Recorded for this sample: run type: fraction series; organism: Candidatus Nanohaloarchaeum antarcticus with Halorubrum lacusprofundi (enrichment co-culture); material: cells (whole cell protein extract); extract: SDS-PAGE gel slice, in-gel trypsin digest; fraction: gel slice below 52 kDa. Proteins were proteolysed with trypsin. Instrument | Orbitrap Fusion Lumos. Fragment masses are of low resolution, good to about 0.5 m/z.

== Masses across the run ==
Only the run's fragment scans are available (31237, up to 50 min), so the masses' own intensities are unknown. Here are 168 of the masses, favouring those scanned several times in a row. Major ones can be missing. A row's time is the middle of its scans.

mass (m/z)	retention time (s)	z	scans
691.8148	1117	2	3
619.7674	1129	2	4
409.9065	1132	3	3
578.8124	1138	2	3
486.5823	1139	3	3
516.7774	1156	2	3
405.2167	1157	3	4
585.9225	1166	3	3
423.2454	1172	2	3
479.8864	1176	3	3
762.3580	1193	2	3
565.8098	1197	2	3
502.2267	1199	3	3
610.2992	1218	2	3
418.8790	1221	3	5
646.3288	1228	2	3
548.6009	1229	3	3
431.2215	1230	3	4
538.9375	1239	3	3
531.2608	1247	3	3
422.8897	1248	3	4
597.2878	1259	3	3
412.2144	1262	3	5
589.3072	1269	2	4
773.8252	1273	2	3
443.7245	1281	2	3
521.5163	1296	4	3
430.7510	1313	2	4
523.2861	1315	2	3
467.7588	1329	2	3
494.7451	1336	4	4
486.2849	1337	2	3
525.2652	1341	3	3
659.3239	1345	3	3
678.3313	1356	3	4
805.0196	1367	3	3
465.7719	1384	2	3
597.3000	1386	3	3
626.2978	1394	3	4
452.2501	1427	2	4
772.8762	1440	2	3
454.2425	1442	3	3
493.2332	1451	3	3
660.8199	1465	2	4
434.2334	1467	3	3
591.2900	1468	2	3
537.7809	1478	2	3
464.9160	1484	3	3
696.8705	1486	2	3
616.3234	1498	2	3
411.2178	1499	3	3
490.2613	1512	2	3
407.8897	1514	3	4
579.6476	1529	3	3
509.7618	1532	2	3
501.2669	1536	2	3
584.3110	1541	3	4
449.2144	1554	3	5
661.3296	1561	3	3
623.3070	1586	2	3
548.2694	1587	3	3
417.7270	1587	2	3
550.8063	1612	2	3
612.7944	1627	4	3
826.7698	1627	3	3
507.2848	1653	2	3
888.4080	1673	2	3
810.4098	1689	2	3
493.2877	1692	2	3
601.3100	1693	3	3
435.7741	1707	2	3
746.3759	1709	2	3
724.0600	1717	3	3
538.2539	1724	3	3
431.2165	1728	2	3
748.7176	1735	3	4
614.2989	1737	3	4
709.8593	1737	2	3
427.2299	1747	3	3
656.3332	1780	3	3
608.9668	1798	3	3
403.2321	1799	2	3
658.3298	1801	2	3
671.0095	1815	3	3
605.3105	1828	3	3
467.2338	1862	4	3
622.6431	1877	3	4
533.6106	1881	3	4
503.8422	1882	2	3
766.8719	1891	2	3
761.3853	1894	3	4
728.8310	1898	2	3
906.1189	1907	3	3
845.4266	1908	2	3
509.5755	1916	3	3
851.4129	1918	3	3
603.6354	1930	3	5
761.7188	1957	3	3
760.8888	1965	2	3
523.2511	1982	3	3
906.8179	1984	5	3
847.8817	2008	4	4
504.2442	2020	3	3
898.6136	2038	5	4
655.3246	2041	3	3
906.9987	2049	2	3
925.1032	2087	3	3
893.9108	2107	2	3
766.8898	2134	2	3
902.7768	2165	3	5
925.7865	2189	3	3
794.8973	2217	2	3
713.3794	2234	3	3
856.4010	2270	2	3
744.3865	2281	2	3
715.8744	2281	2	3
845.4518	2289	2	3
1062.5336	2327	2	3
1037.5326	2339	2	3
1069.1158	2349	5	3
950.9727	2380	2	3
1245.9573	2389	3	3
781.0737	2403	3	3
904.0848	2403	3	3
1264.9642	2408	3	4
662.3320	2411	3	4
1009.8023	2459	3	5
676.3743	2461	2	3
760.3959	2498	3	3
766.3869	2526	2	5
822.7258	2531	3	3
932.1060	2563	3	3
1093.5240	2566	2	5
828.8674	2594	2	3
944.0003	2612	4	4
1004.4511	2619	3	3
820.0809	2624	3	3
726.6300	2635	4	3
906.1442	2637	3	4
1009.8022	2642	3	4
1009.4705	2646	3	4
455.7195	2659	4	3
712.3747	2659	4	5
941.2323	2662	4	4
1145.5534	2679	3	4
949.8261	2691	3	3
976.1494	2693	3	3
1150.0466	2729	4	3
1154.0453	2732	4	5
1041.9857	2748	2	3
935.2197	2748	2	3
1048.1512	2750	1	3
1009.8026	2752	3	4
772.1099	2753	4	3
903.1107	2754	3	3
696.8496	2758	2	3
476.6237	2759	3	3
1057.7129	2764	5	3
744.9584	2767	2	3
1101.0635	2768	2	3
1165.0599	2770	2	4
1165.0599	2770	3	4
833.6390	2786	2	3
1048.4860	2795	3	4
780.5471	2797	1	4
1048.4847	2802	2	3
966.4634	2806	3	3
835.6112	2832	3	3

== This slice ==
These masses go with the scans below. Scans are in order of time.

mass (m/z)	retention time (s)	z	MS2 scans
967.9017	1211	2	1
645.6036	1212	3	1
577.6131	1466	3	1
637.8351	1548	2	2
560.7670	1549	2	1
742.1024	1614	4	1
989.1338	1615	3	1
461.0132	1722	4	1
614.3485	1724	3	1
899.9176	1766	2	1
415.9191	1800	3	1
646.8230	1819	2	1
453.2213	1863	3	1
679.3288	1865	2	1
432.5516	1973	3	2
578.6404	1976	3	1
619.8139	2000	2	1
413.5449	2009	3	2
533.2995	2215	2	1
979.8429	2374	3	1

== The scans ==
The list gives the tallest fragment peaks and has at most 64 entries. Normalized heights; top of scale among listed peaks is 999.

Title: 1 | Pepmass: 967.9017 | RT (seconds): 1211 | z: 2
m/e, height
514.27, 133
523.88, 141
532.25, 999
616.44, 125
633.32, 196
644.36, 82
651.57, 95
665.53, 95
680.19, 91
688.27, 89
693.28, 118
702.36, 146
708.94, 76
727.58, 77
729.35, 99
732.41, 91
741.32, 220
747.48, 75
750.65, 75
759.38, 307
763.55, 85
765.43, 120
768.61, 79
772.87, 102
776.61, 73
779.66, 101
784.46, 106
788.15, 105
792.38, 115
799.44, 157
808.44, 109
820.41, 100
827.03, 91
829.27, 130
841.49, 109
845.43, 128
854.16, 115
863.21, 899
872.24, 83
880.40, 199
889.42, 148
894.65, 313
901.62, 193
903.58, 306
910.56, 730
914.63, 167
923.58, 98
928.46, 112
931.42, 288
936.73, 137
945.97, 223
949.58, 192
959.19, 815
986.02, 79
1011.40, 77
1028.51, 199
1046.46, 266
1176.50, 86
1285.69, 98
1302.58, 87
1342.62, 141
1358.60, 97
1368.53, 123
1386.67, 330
Peak annotations:
ion	m/z
y5-H2O	514.27
y5	532.25
a5 or b11^2	616.44
y6	633.32
b5	644.36
b6-H2O	741.32
b6	759.38
b7-NH3	799.44
y9	889.42
b17^2	894.65
y17^2	910.56
b8	931.42
precursor-H2O^2	959.19
b9-H2O	1028.51
b9	1046.46
y12	1176.50
b12	1302.58
Match: DRRESDGDDANATPGTEE
Conf.: 0.99

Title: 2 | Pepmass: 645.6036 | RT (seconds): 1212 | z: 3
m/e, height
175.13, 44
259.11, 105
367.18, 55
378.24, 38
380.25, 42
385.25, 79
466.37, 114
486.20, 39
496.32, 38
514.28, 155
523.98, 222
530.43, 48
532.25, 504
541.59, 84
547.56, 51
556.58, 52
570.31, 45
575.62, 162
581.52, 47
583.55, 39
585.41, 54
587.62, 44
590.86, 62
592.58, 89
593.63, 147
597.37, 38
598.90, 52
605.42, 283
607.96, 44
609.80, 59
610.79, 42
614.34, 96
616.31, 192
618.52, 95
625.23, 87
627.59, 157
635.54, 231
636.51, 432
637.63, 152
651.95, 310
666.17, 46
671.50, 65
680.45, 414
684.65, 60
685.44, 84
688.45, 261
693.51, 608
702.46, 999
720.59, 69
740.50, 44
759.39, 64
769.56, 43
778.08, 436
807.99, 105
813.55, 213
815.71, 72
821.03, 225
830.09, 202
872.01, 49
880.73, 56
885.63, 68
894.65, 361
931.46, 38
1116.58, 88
The same neutral mass as scan 1, at another charge and at about the same time. Recurring here: that scan's b6, b8, b17^2 and y5.
Peak annotations:
ion	m/z
y2-H2O	259.11
y3	378.24
b6^2	380.25
b8^2	466.37
b9^2	523.98
y5	532.25
b11^2 or a5	616.31
b12^2	651.95
b13-H2O^2	693.51
b13^2	702.46
b6	759.39
b16-H2O^2	821.03
b16^2	830.09
b17^2	894.65
b8	931.46
Match: DRRESDGDDANATPGTEE
Conf.: 0.99

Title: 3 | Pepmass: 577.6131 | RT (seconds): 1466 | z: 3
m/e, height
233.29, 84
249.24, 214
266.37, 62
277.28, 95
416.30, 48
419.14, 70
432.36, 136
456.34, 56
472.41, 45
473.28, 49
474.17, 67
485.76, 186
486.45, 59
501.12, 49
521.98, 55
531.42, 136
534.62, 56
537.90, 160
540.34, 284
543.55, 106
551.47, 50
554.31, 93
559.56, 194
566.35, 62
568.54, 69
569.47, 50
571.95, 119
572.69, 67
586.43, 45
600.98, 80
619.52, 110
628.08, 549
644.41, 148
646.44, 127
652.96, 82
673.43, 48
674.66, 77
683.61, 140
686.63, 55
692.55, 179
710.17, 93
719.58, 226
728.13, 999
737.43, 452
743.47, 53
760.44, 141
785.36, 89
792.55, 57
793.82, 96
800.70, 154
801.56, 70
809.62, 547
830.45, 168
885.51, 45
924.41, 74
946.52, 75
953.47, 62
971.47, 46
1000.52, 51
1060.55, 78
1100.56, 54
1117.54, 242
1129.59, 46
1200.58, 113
Peak annotations:
ion	m/z
a2	249.24
y4^2	266.37
b2	277.28
y3	432.36
b8^2	486.45
y4	531.42
y13^3	540.34
b9^2	543.55
y9^2	559.56
precursor-H2O^3	571.95
b10^2	600.98
y10^2	628.08
y5	646.44
y11-H2O^2	683.61
y11^2	692.55
y12^2	728.13
y6-NH3	743.47
y6	760.44
b7	785.36
y13^2	809.62
y7	946.52
b8-H2O	953.47
b8	971.47
y8	1060.55
y9-NH3	1100.56
y9	1117.54
b10	1200.58
Match: LYAEHGNWNDVKER
Conf.: 0.99

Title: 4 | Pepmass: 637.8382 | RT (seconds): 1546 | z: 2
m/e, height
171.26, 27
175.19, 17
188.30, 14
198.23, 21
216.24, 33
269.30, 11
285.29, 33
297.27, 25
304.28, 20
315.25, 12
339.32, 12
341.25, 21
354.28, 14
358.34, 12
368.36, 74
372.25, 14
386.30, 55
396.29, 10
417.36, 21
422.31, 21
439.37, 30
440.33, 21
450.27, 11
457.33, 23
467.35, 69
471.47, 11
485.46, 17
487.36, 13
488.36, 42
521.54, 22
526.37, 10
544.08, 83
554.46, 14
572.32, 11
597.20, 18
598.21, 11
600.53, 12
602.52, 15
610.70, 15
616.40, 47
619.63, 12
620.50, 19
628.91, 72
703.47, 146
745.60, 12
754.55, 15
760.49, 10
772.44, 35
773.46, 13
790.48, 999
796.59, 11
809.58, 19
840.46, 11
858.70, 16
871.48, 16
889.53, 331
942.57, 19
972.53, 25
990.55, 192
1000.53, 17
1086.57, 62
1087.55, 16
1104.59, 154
Peak annotations:
ion	m/z
b2	171.26
b3	285.29
b4-H2O	368.36
b4	386.30
y3	417.36
a5	457.33
b5-H2O	467.35
y4	488.36
y10-H2O^2	544.08
y5	616.40
precursor-H2O^2	628.91
y6	703.47
y7-H2O	772.44
y7	790.48
y8	889.53
y9-H2O	972.53
y9	990.55
y10-H2O	1086.57
y10-H2O M+1	1087.55
y10	1104.59
Match: GINTVSSQAIER
Conf.: 0.99

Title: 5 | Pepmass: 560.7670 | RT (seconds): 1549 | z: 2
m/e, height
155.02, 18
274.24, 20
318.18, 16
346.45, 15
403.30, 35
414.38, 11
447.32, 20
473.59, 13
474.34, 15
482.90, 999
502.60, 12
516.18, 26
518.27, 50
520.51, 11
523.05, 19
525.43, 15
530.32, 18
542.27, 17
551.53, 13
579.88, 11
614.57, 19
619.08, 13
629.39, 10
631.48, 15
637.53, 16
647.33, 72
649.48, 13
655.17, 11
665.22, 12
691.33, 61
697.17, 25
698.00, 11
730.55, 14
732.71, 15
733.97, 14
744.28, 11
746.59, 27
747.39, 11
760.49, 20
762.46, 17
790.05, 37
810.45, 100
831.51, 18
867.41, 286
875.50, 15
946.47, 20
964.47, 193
Peak annotations:
ion	m/z
y3	403.30
y8^2	482.90
y4	518.27
y5	647.33
y6	810.45
y7	867.41
y8	964.47
Match: GVPGYEDEVR
Conf.: 0.99

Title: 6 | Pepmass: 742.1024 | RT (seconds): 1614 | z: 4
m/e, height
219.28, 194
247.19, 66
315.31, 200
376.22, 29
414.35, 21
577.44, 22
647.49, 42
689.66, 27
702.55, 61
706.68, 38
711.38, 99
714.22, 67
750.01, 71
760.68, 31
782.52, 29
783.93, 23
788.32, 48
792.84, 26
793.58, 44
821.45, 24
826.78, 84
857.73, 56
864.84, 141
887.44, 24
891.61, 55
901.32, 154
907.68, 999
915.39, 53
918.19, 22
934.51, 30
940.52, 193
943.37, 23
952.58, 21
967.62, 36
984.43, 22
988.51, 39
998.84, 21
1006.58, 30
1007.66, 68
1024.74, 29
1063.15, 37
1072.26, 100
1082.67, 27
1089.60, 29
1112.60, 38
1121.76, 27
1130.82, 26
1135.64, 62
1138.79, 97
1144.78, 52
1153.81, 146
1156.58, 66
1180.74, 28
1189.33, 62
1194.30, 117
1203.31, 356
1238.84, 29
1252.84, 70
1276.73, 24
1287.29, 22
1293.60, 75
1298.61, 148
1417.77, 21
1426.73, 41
Peak annotations:
ion	m/z
a2	219.28
b2	247.19
y3	315.31
b3	376.22
y4	414.35
y5	577.44
b18^3	711.38
y21^3	826.78
y8	891.61
y23-H2O^3	901.32
y24^3 or b24^3	940.52
y9-H2O	988.51
y9	1006.58
b19^2	1130.82
y10	1135.64
b21^2	1276.73
y11	1298.61
y12	1426.73
Match: FVEIDDERETPAHKYEDGQEYVPAK
Conf.: 0.99

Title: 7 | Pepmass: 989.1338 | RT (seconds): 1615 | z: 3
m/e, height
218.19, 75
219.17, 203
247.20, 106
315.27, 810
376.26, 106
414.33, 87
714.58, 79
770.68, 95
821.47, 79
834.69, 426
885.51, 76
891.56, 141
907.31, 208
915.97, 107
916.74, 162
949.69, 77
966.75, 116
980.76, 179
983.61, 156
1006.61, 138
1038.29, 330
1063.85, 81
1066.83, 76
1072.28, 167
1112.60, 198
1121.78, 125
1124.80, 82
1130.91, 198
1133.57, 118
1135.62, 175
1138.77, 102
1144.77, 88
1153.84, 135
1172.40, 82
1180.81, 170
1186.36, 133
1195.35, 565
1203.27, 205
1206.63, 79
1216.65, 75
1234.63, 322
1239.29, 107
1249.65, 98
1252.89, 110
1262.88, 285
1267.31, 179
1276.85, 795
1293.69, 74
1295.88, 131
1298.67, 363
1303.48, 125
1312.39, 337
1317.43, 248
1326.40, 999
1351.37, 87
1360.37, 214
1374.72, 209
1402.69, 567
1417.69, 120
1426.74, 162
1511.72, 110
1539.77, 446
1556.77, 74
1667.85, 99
Same neutral mass as scan 6, in a different charge state and at about the same time. The peaks in common include that scan's b21^2, y3, y4, y8, y9, y10, y11 and y12.
Peak annotations:
ion	m/z
y2	218.19
a2	219.17
b2	247.20
y3	315.27
b3	376.26
y4	414.33
b13^2	770.68
b14^2	834.69
y8	891.56
b15^2	915.97
b16^2	980.76
y9	1006.61
b17^2	1038.29
b18^2	1066.83
b19-H2O^2	1121.78
b19^2	1130.91
b9	1133.57
y10	1135.62
b20^2	1195.35
a10	1206.63
b10-H2O	1216.65
b10	1234.63
y21^2	1239.29
b21^2	1276.85
y22^2	1295.88
y11	1298.67
b22^2	1326.40
y23-H2O^2	1351.37
y23^2	1360.37
b23^2	1374.72
b12	1402.69
y12	1426.74
b13	1539.77
b14	1667.85
Match: FVEIDDERETPAHKYEDGQEYVPAK
Conf.: 0.99

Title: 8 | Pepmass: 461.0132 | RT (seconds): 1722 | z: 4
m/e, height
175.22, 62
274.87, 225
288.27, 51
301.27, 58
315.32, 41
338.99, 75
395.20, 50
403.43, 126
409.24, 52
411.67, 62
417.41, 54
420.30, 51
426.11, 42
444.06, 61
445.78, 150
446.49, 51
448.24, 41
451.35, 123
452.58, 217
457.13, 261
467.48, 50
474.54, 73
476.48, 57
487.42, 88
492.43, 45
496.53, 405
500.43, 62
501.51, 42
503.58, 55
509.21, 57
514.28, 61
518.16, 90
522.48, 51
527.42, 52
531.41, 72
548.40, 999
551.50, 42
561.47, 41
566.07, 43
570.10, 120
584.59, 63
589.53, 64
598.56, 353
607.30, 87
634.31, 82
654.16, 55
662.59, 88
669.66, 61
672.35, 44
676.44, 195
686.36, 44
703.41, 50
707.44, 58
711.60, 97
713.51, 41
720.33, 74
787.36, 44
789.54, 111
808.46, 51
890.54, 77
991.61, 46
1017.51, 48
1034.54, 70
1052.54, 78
Peak annotations:
ion	m/z
y1	175.22
y4^2	274.87
y2	288.27
b3	420.30
y7^2	445.78
y3	451.35
y8-H2O^2	487.42
y8^2	496.53
y4	548.40
y9^2	570.10
y10^2	598.56
y5	676.44
b6-NH3	686.36
b6	703.41
y12^2	711.60
y6	789.54
y7	890.54
y8	991.61
b9-H2O	1034.54
b9	1052.54
Match: KKYPEGFTTLKPYLR
Conf.: 0.99

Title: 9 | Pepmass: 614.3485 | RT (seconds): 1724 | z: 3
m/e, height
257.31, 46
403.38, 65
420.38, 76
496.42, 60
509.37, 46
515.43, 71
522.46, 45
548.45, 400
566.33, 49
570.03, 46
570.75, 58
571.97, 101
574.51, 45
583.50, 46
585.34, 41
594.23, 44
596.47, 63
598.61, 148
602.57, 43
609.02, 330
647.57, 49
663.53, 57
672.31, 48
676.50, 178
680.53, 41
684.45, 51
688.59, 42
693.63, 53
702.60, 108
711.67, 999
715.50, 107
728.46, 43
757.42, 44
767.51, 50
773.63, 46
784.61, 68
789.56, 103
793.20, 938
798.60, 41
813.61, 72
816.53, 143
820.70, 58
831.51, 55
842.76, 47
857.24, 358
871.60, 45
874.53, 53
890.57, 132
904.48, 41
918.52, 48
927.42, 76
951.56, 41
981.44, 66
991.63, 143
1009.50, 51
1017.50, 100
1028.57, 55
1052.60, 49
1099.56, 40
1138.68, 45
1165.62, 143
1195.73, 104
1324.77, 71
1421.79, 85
Same neutral mass as scan 8, at another charge and at about the same time. Shared peaks include that scan's y5, y6, y7, y8, y8^2, y9^2, y10^2 and y12^2.
Peak annotations:
ion	m/z
b2	257.31
b3	420.38
y8^2	496.42
y4	548.45
y9^2	570.03
y14^3	571.97
b10^2	583.50
y10^2	598.61
b11^2	647.57
y5	676.50
y12-H2O^2	702.60
y12^2	711.67
y6	789.56
y13^2	793.20
y14^2	857.24
y7	890.57
b8	951.56
y8	991.63
b9	1052.60
y9	1138.68
b10	1165.62
y10	1195.73
y11	1324.77
y12	1421.79
Match: KKYPEGFTTLKPYLR
Conf.: 0.99

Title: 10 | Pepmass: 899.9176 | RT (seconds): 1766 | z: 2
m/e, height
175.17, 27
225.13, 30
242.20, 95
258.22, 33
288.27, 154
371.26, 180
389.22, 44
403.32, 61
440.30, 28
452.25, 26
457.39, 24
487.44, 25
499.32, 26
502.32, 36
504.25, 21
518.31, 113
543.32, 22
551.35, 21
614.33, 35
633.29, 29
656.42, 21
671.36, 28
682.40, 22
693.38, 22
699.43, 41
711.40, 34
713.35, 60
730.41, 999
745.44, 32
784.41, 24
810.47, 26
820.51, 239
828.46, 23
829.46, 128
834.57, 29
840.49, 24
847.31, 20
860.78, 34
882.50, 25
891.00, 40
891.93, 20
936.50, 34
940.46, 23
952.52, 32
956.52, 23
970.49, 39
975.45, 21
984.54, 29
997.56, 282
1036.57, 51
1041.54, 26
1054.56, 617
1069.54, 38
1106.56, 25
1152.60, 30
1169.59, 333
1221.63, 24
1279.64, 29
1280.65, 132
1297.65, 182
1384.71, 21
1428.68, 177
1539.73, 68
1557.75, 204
Peak annotations:
ion	m/z
y1	175.17
b2-NH3	225.13
b2	242.20
y2	288.27
b3	371.26
y3	403.32
y9^2	499.32
b4	502.32
y4	518.31
y5	633.29
y6-NH3	713.35
y6	730.41
b6	745.44
b7-H2O	784.41
y7	829.46
precursor-H2O^2	891.00
b9-H2O	952.52
b9	970.49
y9	997.56
y10-H2O	1036.57
a10	1041.54
y10	1054.56
b10	1069.54
y11-NH3	1152.60
y11	1169.59
y12-H2O	1279.64
y12-NH3	1280.65
y12	1297.65
y13	1428.68
y14-H2O	1539.73
y14	1557.75
Match: IQEMQDGPAVPDDDLR
Conf.: 0.99

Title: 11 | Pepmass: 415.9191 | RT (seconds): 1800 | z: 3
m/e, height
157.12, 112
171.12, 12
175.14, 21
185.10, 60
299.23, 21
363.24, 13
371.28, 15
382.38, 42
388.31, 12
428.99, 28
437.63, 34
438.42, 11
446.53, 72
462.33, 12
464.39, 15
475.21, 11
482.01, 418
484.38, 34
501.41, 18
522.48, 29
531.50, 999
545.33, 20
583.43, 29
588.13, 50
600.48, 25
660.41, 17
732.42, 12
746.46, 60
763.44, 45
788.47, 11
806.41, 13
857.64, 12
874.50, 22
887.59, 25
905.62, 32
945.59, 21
Peak annotations:
ion	m/z
a2 or y1-H2O	157.12
y1	175.14
b2	185.10
y6^2	382.38
y7^2	446.53
y8^2	482.01
y4-NH3	484.38
y9^2	531.50
y5-NH3	583.43
y10^2	588.13
y5	600.48
y6-NH3	746.46
y6	763.44
y7-NH3	874.50
y8-NH3	945.59
Match: AIVAQYVLGRR
Conf.: 0.99

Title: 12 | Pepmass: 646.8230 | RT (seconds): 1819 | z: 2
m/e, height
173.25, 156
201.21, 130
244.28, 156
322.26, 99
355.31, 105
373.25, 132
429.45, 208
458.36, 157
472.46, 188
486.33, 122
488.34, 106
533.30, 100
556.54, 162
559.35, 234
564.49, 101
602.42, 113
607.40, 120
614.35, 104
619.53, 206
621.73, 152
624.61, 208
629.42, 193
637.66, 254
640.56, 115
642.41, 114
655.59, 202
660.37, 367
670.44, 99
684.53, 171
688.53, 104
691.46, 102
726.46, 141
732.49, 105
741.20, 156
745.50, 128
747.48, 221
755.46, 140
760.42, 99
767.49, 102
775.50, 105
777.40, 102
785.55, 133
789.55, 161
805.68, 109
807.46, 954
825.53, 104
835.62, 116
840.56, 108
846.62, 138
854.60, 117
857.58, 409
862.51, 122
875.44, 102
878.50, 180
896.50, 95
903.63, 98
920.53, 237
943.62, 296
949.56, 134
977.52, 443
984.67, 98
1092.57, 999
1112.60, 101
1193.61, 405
Peak annotations:
ion	m/z
a2	173.25
b2	201.21
y2	244.28
b4-H2O or y3-H2O	355.31
b4 or y3	373.25
a5	458.36
b5	486.33
y4	488.34
y5	559.35
y6-H2O	642.41
y6	660.37
y7	807.46
y8 or b9	920.53
y9	977.52
y10	1092.57
y11	1193.61
Match: VTDGLFTADEPK
Conf.: 0.99

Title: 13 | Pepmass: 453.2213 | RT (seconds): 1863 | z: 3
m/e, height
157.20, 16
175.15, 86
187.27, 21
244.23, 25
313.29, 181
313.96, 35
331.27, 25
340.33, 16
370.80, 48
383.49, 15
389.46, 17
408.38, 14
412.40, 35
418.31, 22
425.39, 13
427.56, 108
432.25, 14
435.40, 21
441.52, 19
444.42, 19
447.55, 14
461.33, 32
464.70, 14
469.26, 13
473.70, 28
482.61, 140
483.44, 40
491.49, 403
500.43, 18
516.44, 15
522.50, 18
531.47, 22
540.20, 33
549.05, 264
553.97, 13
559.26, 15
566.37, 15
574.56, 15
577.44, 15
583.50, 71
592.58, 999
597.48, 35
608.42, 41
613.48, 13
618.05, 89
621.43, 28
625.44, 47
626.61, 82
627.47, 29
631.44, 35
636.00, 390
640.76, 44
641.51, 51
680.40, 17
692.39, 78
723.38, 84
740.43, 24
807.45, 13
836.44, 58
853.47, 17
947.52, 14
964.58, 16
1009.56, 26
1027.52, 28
Peak annotations:
ion	m/z
y1 or b2	175.15
y2-H2O or y4^2	313.29
y2	331.27
y5^2	370.80
y6^2	427.56
y3-NH3	461.33
y7-H2O^2 or y7-NH3^2	482.61
y7^2	491.49
y8^2	549.05
y9^2 or b10^2	592.58
y4-NH3	608.42
b6	618.05
y4	625.44
y10^2	636.00
y5-NH3	723.38
y5	740.43
b9-H2O	1009.56
b9	1027.52
Match: SSSDQLDFFRR
Conf.: 0.99

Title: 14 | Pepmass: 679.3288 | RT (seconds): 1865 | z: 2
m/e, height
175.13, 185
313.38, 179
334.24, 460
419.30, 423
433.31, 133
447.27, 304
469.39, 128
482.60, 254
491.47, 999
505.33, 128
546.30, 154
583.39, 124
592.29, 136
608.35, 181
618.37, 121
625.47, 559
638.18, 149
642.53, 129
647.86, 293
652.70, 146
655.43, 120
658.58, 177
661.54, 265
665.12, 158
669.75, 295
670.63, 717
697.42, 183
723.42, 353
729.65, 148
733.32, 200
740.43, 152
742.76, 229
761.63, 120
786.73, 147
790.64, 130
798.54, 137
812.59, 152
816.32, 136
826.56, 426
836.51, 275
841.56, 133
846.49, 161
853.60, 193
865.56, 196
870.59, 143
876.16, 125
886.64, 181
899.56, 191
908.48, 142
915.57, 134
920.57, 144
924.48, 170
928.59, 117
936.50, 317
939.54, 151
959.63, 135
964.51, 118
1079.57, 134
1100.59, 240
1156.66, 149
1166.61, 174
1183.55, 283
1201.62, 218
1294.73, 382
Same neutral mass as scan 13, at another charge and at about the same time. Shared peaks include that scan's b6, y4, y5 and y7^2.
Peak annotations:
ion	m/z
b2 or y1	175.13
y7^2	491.47
b5	505.33
y9^2 or b10^2	592.29
y4-NH3	608.35
b6	618.37
y4	625.47
precursor-H2O^2	670.63
y5-NH3	723.42
b7	733.32
y5	740.43
y6-NH3	836.51
y6	853.60
y7-NH3	964.51
y8-NH3	1079.57
y9-NH3 or b10-NH3	1166.61
b10 or y9	1183.55
Match: SSSDQLDFFRR
Conf.: 0.99

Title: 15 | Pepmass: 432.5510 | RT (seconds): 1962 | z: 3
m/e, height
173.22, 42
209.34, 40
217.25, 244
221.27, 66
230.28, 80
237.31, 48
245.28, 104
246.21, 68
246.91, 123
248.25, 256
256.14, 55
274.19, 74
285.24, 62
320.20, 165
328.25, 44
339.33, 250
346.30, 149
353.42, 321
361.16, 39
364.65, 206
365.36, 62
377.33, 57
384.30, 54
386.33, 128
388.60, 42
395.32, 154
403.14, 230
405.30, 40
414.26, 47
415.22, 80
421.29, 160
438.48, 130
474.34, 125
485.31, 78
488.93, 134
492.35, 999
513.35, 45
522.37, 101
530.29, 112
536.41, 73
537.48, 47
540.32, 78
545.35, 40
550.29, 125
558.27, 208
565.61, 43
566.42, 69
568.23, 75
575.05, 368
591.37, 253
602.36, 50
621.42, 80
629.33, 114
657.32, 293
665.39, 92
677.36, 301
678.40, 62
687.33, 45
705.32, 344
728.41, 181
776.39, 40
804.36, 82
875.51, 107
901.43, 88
Peak annotations:
ion	m/z
y4^2	246.91
y2	248.25
b2	320.20
b5^2	353.42
y6^2 or y9^3	364.65
y3-H2O	377.33
y3	395.32
b3-H2O or b6^2	403.14
b3	421.29
y7^2	438.48
y4-H2O	474.34
y8^2	488.93
y4	492.35
a4	540.32
b4-H2O	550.29
b4	568.23
b9^2	575.05
y5	591.37
b5-H2O	687.33
b5	705.32
y6	728.41
b6	804.36
y7	875.51
b7	901.43
Match: [Carbamidomethyl]-FDTFHVPFTK
Conf.: 0.50
Could also be: FD[Carbamidomethyl]TFHVPFTK (0.25); other (0.25)

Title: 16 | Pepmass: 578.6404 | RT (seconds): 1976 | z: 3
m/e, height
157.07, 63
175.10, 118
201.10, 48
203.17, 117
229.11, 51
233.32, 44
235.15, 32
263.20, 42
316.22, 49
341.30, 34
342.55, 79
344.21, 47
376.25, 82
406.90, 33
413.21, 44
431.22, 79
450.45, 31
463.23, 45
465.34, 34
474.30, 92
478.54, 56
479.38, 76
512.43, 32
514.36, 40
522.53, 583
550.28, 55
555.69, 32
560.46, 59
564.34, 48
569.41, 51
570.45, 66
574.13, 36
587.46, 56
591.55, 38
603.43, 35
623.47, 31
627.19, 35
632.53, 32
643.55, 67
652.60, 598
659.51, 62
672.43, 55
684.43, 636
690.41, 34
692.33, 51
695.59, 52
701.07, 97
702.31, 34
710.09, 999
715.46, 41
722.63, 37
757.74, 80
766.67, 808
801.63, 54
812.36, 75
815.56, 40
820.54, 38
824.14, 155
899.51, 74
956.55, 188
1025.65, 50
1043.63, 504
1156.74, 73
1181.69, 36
Peak annotations:
ion	m/z
y1	175.10
b2	203.17
b3	316.22
b4-H2O	413.21
b4	431.22
y8^2	450.45
y4	474.30
y10^2	522.53
y5-H2O	569.41
y5	587.46
y12^2	652.60
b13^2	659.51
y6	684.43
y13-H2O^2	701.07
y13^2	710.09
y14-H2O^2	757.74
y14^2	766.67
y15^2	824.14
y8	899.51
y9	956.55
y10	1043.63
y11	1156.74
Match: SDLDFISGSKPIGIER
Conf.: 0.99

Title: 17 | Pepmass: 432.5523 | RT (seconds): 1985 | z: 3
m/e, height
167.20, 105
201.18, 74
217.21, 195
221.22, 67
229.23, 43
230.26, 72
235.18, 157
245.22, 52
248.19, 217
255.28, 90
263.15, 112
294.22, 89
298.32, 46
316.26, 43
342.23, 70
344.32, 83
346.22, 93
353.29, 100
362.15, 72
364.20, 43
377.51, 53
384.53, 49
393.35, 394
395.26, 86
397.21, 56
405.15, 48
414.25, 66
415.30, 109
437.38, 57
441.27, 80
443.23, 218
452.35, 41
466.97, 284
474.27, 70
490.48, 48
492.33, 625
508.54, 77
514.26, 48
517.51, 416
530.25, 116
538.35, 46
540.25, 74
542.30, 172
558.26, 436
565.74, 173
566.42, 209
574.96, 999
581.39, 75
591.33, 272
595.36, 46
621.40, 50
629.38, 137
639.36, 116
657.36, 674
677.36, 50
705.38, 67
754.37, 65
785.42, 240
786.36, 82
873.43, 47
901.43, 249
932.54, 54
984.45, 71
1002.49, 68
Peak annotations:
ion	m/z
y2-H2O	230.26
a2	235.18
y2	248.19
b2	263.15
b5-H2O^2	344.32
b3-H2O	346.22
b5^2	353.29
b3	364.20
y6^2	393.35
y3	395.26
y7^2	466.97
y4-H2O	474.27
y4	492.33
y8^2	517.51
b9-H2O^2 or y9-NH3^2	566.42
y9^2	574.96
y5	591.33
b5	705.38
y6	785.42
y6 M+1	786.36
b7	901.43
y7	932.54
Match: FDTFH[Carbamidomethyl]VPFTK
Conf.: 0.90

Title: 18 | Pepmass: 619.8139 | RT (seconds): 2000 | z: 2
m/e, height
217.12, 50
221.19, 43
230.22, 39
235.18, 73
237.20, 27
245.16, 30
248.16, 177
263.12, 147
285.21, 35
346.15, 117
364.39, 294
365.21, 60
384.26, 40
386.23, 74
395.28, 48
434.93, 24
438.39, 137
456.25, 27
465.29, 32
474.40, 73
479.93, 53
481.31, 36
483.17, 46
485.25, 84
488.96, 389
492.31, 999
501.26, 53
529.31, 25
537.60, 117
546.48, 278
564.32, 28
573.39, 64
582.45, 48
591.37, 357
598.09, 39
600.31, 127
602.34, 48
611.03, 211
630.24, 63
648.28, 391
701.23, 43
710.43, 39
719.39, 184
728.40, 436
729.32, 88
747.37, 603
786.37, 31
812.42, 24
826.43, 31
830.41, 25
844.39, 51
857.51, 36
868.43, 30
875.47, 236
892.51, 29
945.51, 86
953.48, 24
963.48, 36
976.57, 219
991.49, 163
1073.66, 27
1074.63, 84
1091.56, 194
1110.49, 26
Against scan 17, the neutral mass is about 57.02 Da lighter. Shared peaks include scan 17's b2, y2, y3, y4 and y5. Shifted by that mass, divided by the ion's charge: scan 17's b5 to 648.28, b7 to 844.39, y6 to 728.40, y7 to 875.47, y7^2 to 438.39.
Peak annotations:
ion	m/z
y2-H2O	230.22
a2	235.18
b2-H2O	245.16
y2	248.16
b2	263.12
b3-H2O	346.15
y3	395.28
y7^2	438.39
a4	483.17
y8^2	488.96
y4	492.31
y9^2	546.48
y5-H2O	573.39
y5	591.37
precursor-H2O^2	611.03
b5-H2O	630.24
b5	648.28
y6-H2O	710.43
a6	719.39
y6	728.40
b6	747.37
b7-H2O	826.43
b7	844.39
y7-H2O	857.51
y7	875.47
a8	963.48
y8	976.57
b8	991.49
y9-NH3 or b9-H2O	1074.63
y9	1091.56
Match: FDTFHVPFTK
Conf.: 0.99

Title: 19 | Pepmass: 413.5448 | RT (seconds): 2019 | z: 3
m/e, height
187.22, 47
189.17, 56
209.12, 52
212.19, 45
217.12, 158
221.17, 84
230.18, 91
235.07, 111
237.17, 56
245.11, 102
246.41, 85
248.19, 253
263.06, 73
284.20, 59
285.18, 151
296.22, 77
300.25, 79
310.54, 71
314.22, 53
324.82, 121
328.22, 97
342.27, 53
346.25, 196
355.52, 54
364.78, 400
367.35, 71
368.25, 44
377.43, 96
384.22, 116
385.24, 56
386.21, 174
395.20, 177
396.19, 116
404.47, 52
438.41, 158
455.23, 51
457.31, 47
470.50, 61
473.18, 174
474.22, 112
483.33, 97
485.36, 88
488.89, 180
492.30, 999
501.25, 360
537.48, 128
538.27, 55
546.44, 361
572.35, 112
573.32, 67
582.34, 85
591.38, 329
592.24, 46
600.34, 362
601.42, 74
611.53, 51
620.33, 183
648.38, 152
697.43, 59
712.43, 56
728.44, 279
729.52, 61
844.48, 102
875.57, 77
The same neutral mass as scan 18, at another charge and at about the same time. The peaks in common include scan 18's y3, y4, y5, y6, y7, y7^2, y8^2 and y9^2.
Peak annotations:
ion	m/z
y2-H2O	230.18
a2	235.07
b2-H2O	245.11
y2	248.19
b2	263.06
y5^2	296.22
b5^2	324.82
b3-H2O	346.25
y6^2	364.78
y3	395.20
y7^2	438.41
y8^2	488.89
y4	492.30
y9^2	546.44
y5	591.38
y5 M+1	592.24
b5	648.38
y6	728.44
y6 M+1	729.52
b7	844.48
y7	875.57
Match: FDTFHVPFTK
Conf.: 0.99

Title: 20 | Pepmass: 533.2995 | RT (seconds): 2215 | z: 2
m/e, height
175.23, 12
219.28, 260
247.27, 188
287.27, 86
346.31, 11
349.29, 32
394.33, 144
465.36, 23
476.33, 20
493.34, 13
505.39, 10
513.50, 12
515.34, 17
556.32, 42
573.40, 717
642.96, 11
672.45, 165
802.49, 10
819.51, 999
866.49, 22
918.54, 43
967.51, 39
Peak annotations:
ion	m/z
y1	175.23
a2	219.28
b2	247.27
y5^2	287.27
b3	394.33
a4	465.36
y4	476.33
b4	493.34
y5-NH3	556.32
y5	573.40
y6	672.45
y7-NH3	802.49
y7	819.51
y8	918.54
Match: FVFVPAVMR
Conf.: 0.99

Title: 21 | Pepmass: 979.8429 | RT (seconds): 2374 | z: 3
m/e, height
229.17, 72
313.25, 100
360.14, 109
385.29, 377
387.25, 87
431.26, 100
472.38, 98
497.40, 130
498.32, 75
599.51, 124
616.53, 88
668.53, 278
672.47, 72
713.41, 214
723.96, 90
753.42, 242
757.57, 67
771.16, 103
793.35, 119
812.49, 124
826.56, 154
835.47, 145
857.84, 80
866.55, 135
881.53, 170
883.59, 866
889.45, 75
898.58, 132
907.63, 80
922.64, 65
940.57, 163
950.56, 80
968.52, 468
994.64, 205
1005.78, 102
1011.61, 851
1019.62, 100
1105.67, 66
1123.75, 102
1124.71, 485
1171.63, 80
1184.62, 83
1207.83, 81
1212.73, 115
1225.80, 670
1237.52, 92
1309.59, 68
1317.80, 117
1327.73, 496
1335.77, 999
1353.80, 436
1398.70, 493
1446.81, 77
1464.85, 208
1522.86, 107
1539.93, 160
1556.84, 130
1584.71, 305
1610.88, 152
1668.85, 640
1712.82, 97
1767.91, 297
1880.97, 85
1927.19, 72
Peak annotations:
ion	m/z
b3	313.25
y3	385.29
y5	599.51
y6	713.41
b8	753.42
b15^2	793.35
y7	826.56
y8-NH3	866.55
b9	881.53
y8	883.59
b17-H2O^2	898.58
b17^2	907.63
a10	940.57
b10-H2O	950.56
b10	968.52
y9-NH3	994.64
y9	1011.61
y10	1124.71
a12	1184.62
y11-H2O	1207.83
b12	1212.73
y11	1225.80
b13-H2O	1309.59
b13	1327.73
y12-H2O	1335.77
y12	1353.80
b14	1398.70
y13-NH3	1522.86
y13	1539.93
b15	1584.71
y14	1610.88
b16	1712.82
Match: GVRPTGGQQSPFDAWQTIQGLNTLPLR
Conf.: 0.90

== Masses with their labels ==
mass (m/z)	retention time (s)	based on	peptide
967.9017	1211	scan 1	DRRESDGDDANATPGTEE
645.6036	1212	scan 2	DRRESDGDDANATPGTEE
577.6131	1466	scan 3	LYAEHGNWNDVKER
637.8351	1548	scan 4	GINTVSSQAIER
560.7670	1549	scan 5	GVPGYEDEVR
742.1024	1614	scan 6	FVEIDDERETPAHKYEDGQEYVPAK
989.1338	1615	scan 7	FVEIDDERETPAHKYEDGQEYVPAK
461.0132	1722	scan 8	KKYPEGFTTLKPYLR
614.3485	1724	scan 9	KKYPEGFTTLKPYLR
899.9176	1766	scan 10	IQEMQDGPAVPDDDLR
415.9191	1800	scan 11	AIVAQYVLGRR
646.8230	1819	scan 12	VTDGLFTADEPK
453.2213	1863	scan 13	SSSDQLDFFRR
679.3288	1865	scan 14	SSSDQLDFFRR
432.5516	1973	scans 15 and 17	FDTFH[Carbamidomethyl]VPFTK
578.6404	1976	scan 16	SDLDFISGSKPIGIER
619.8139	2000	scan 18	FDTFHVPFTK
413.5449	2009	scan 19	FDTFHVPFTK
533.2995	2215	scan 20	FVFVPAVMR
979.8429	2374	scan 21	GVRPTGGQQSPFDAWQTIQGLNTLPLR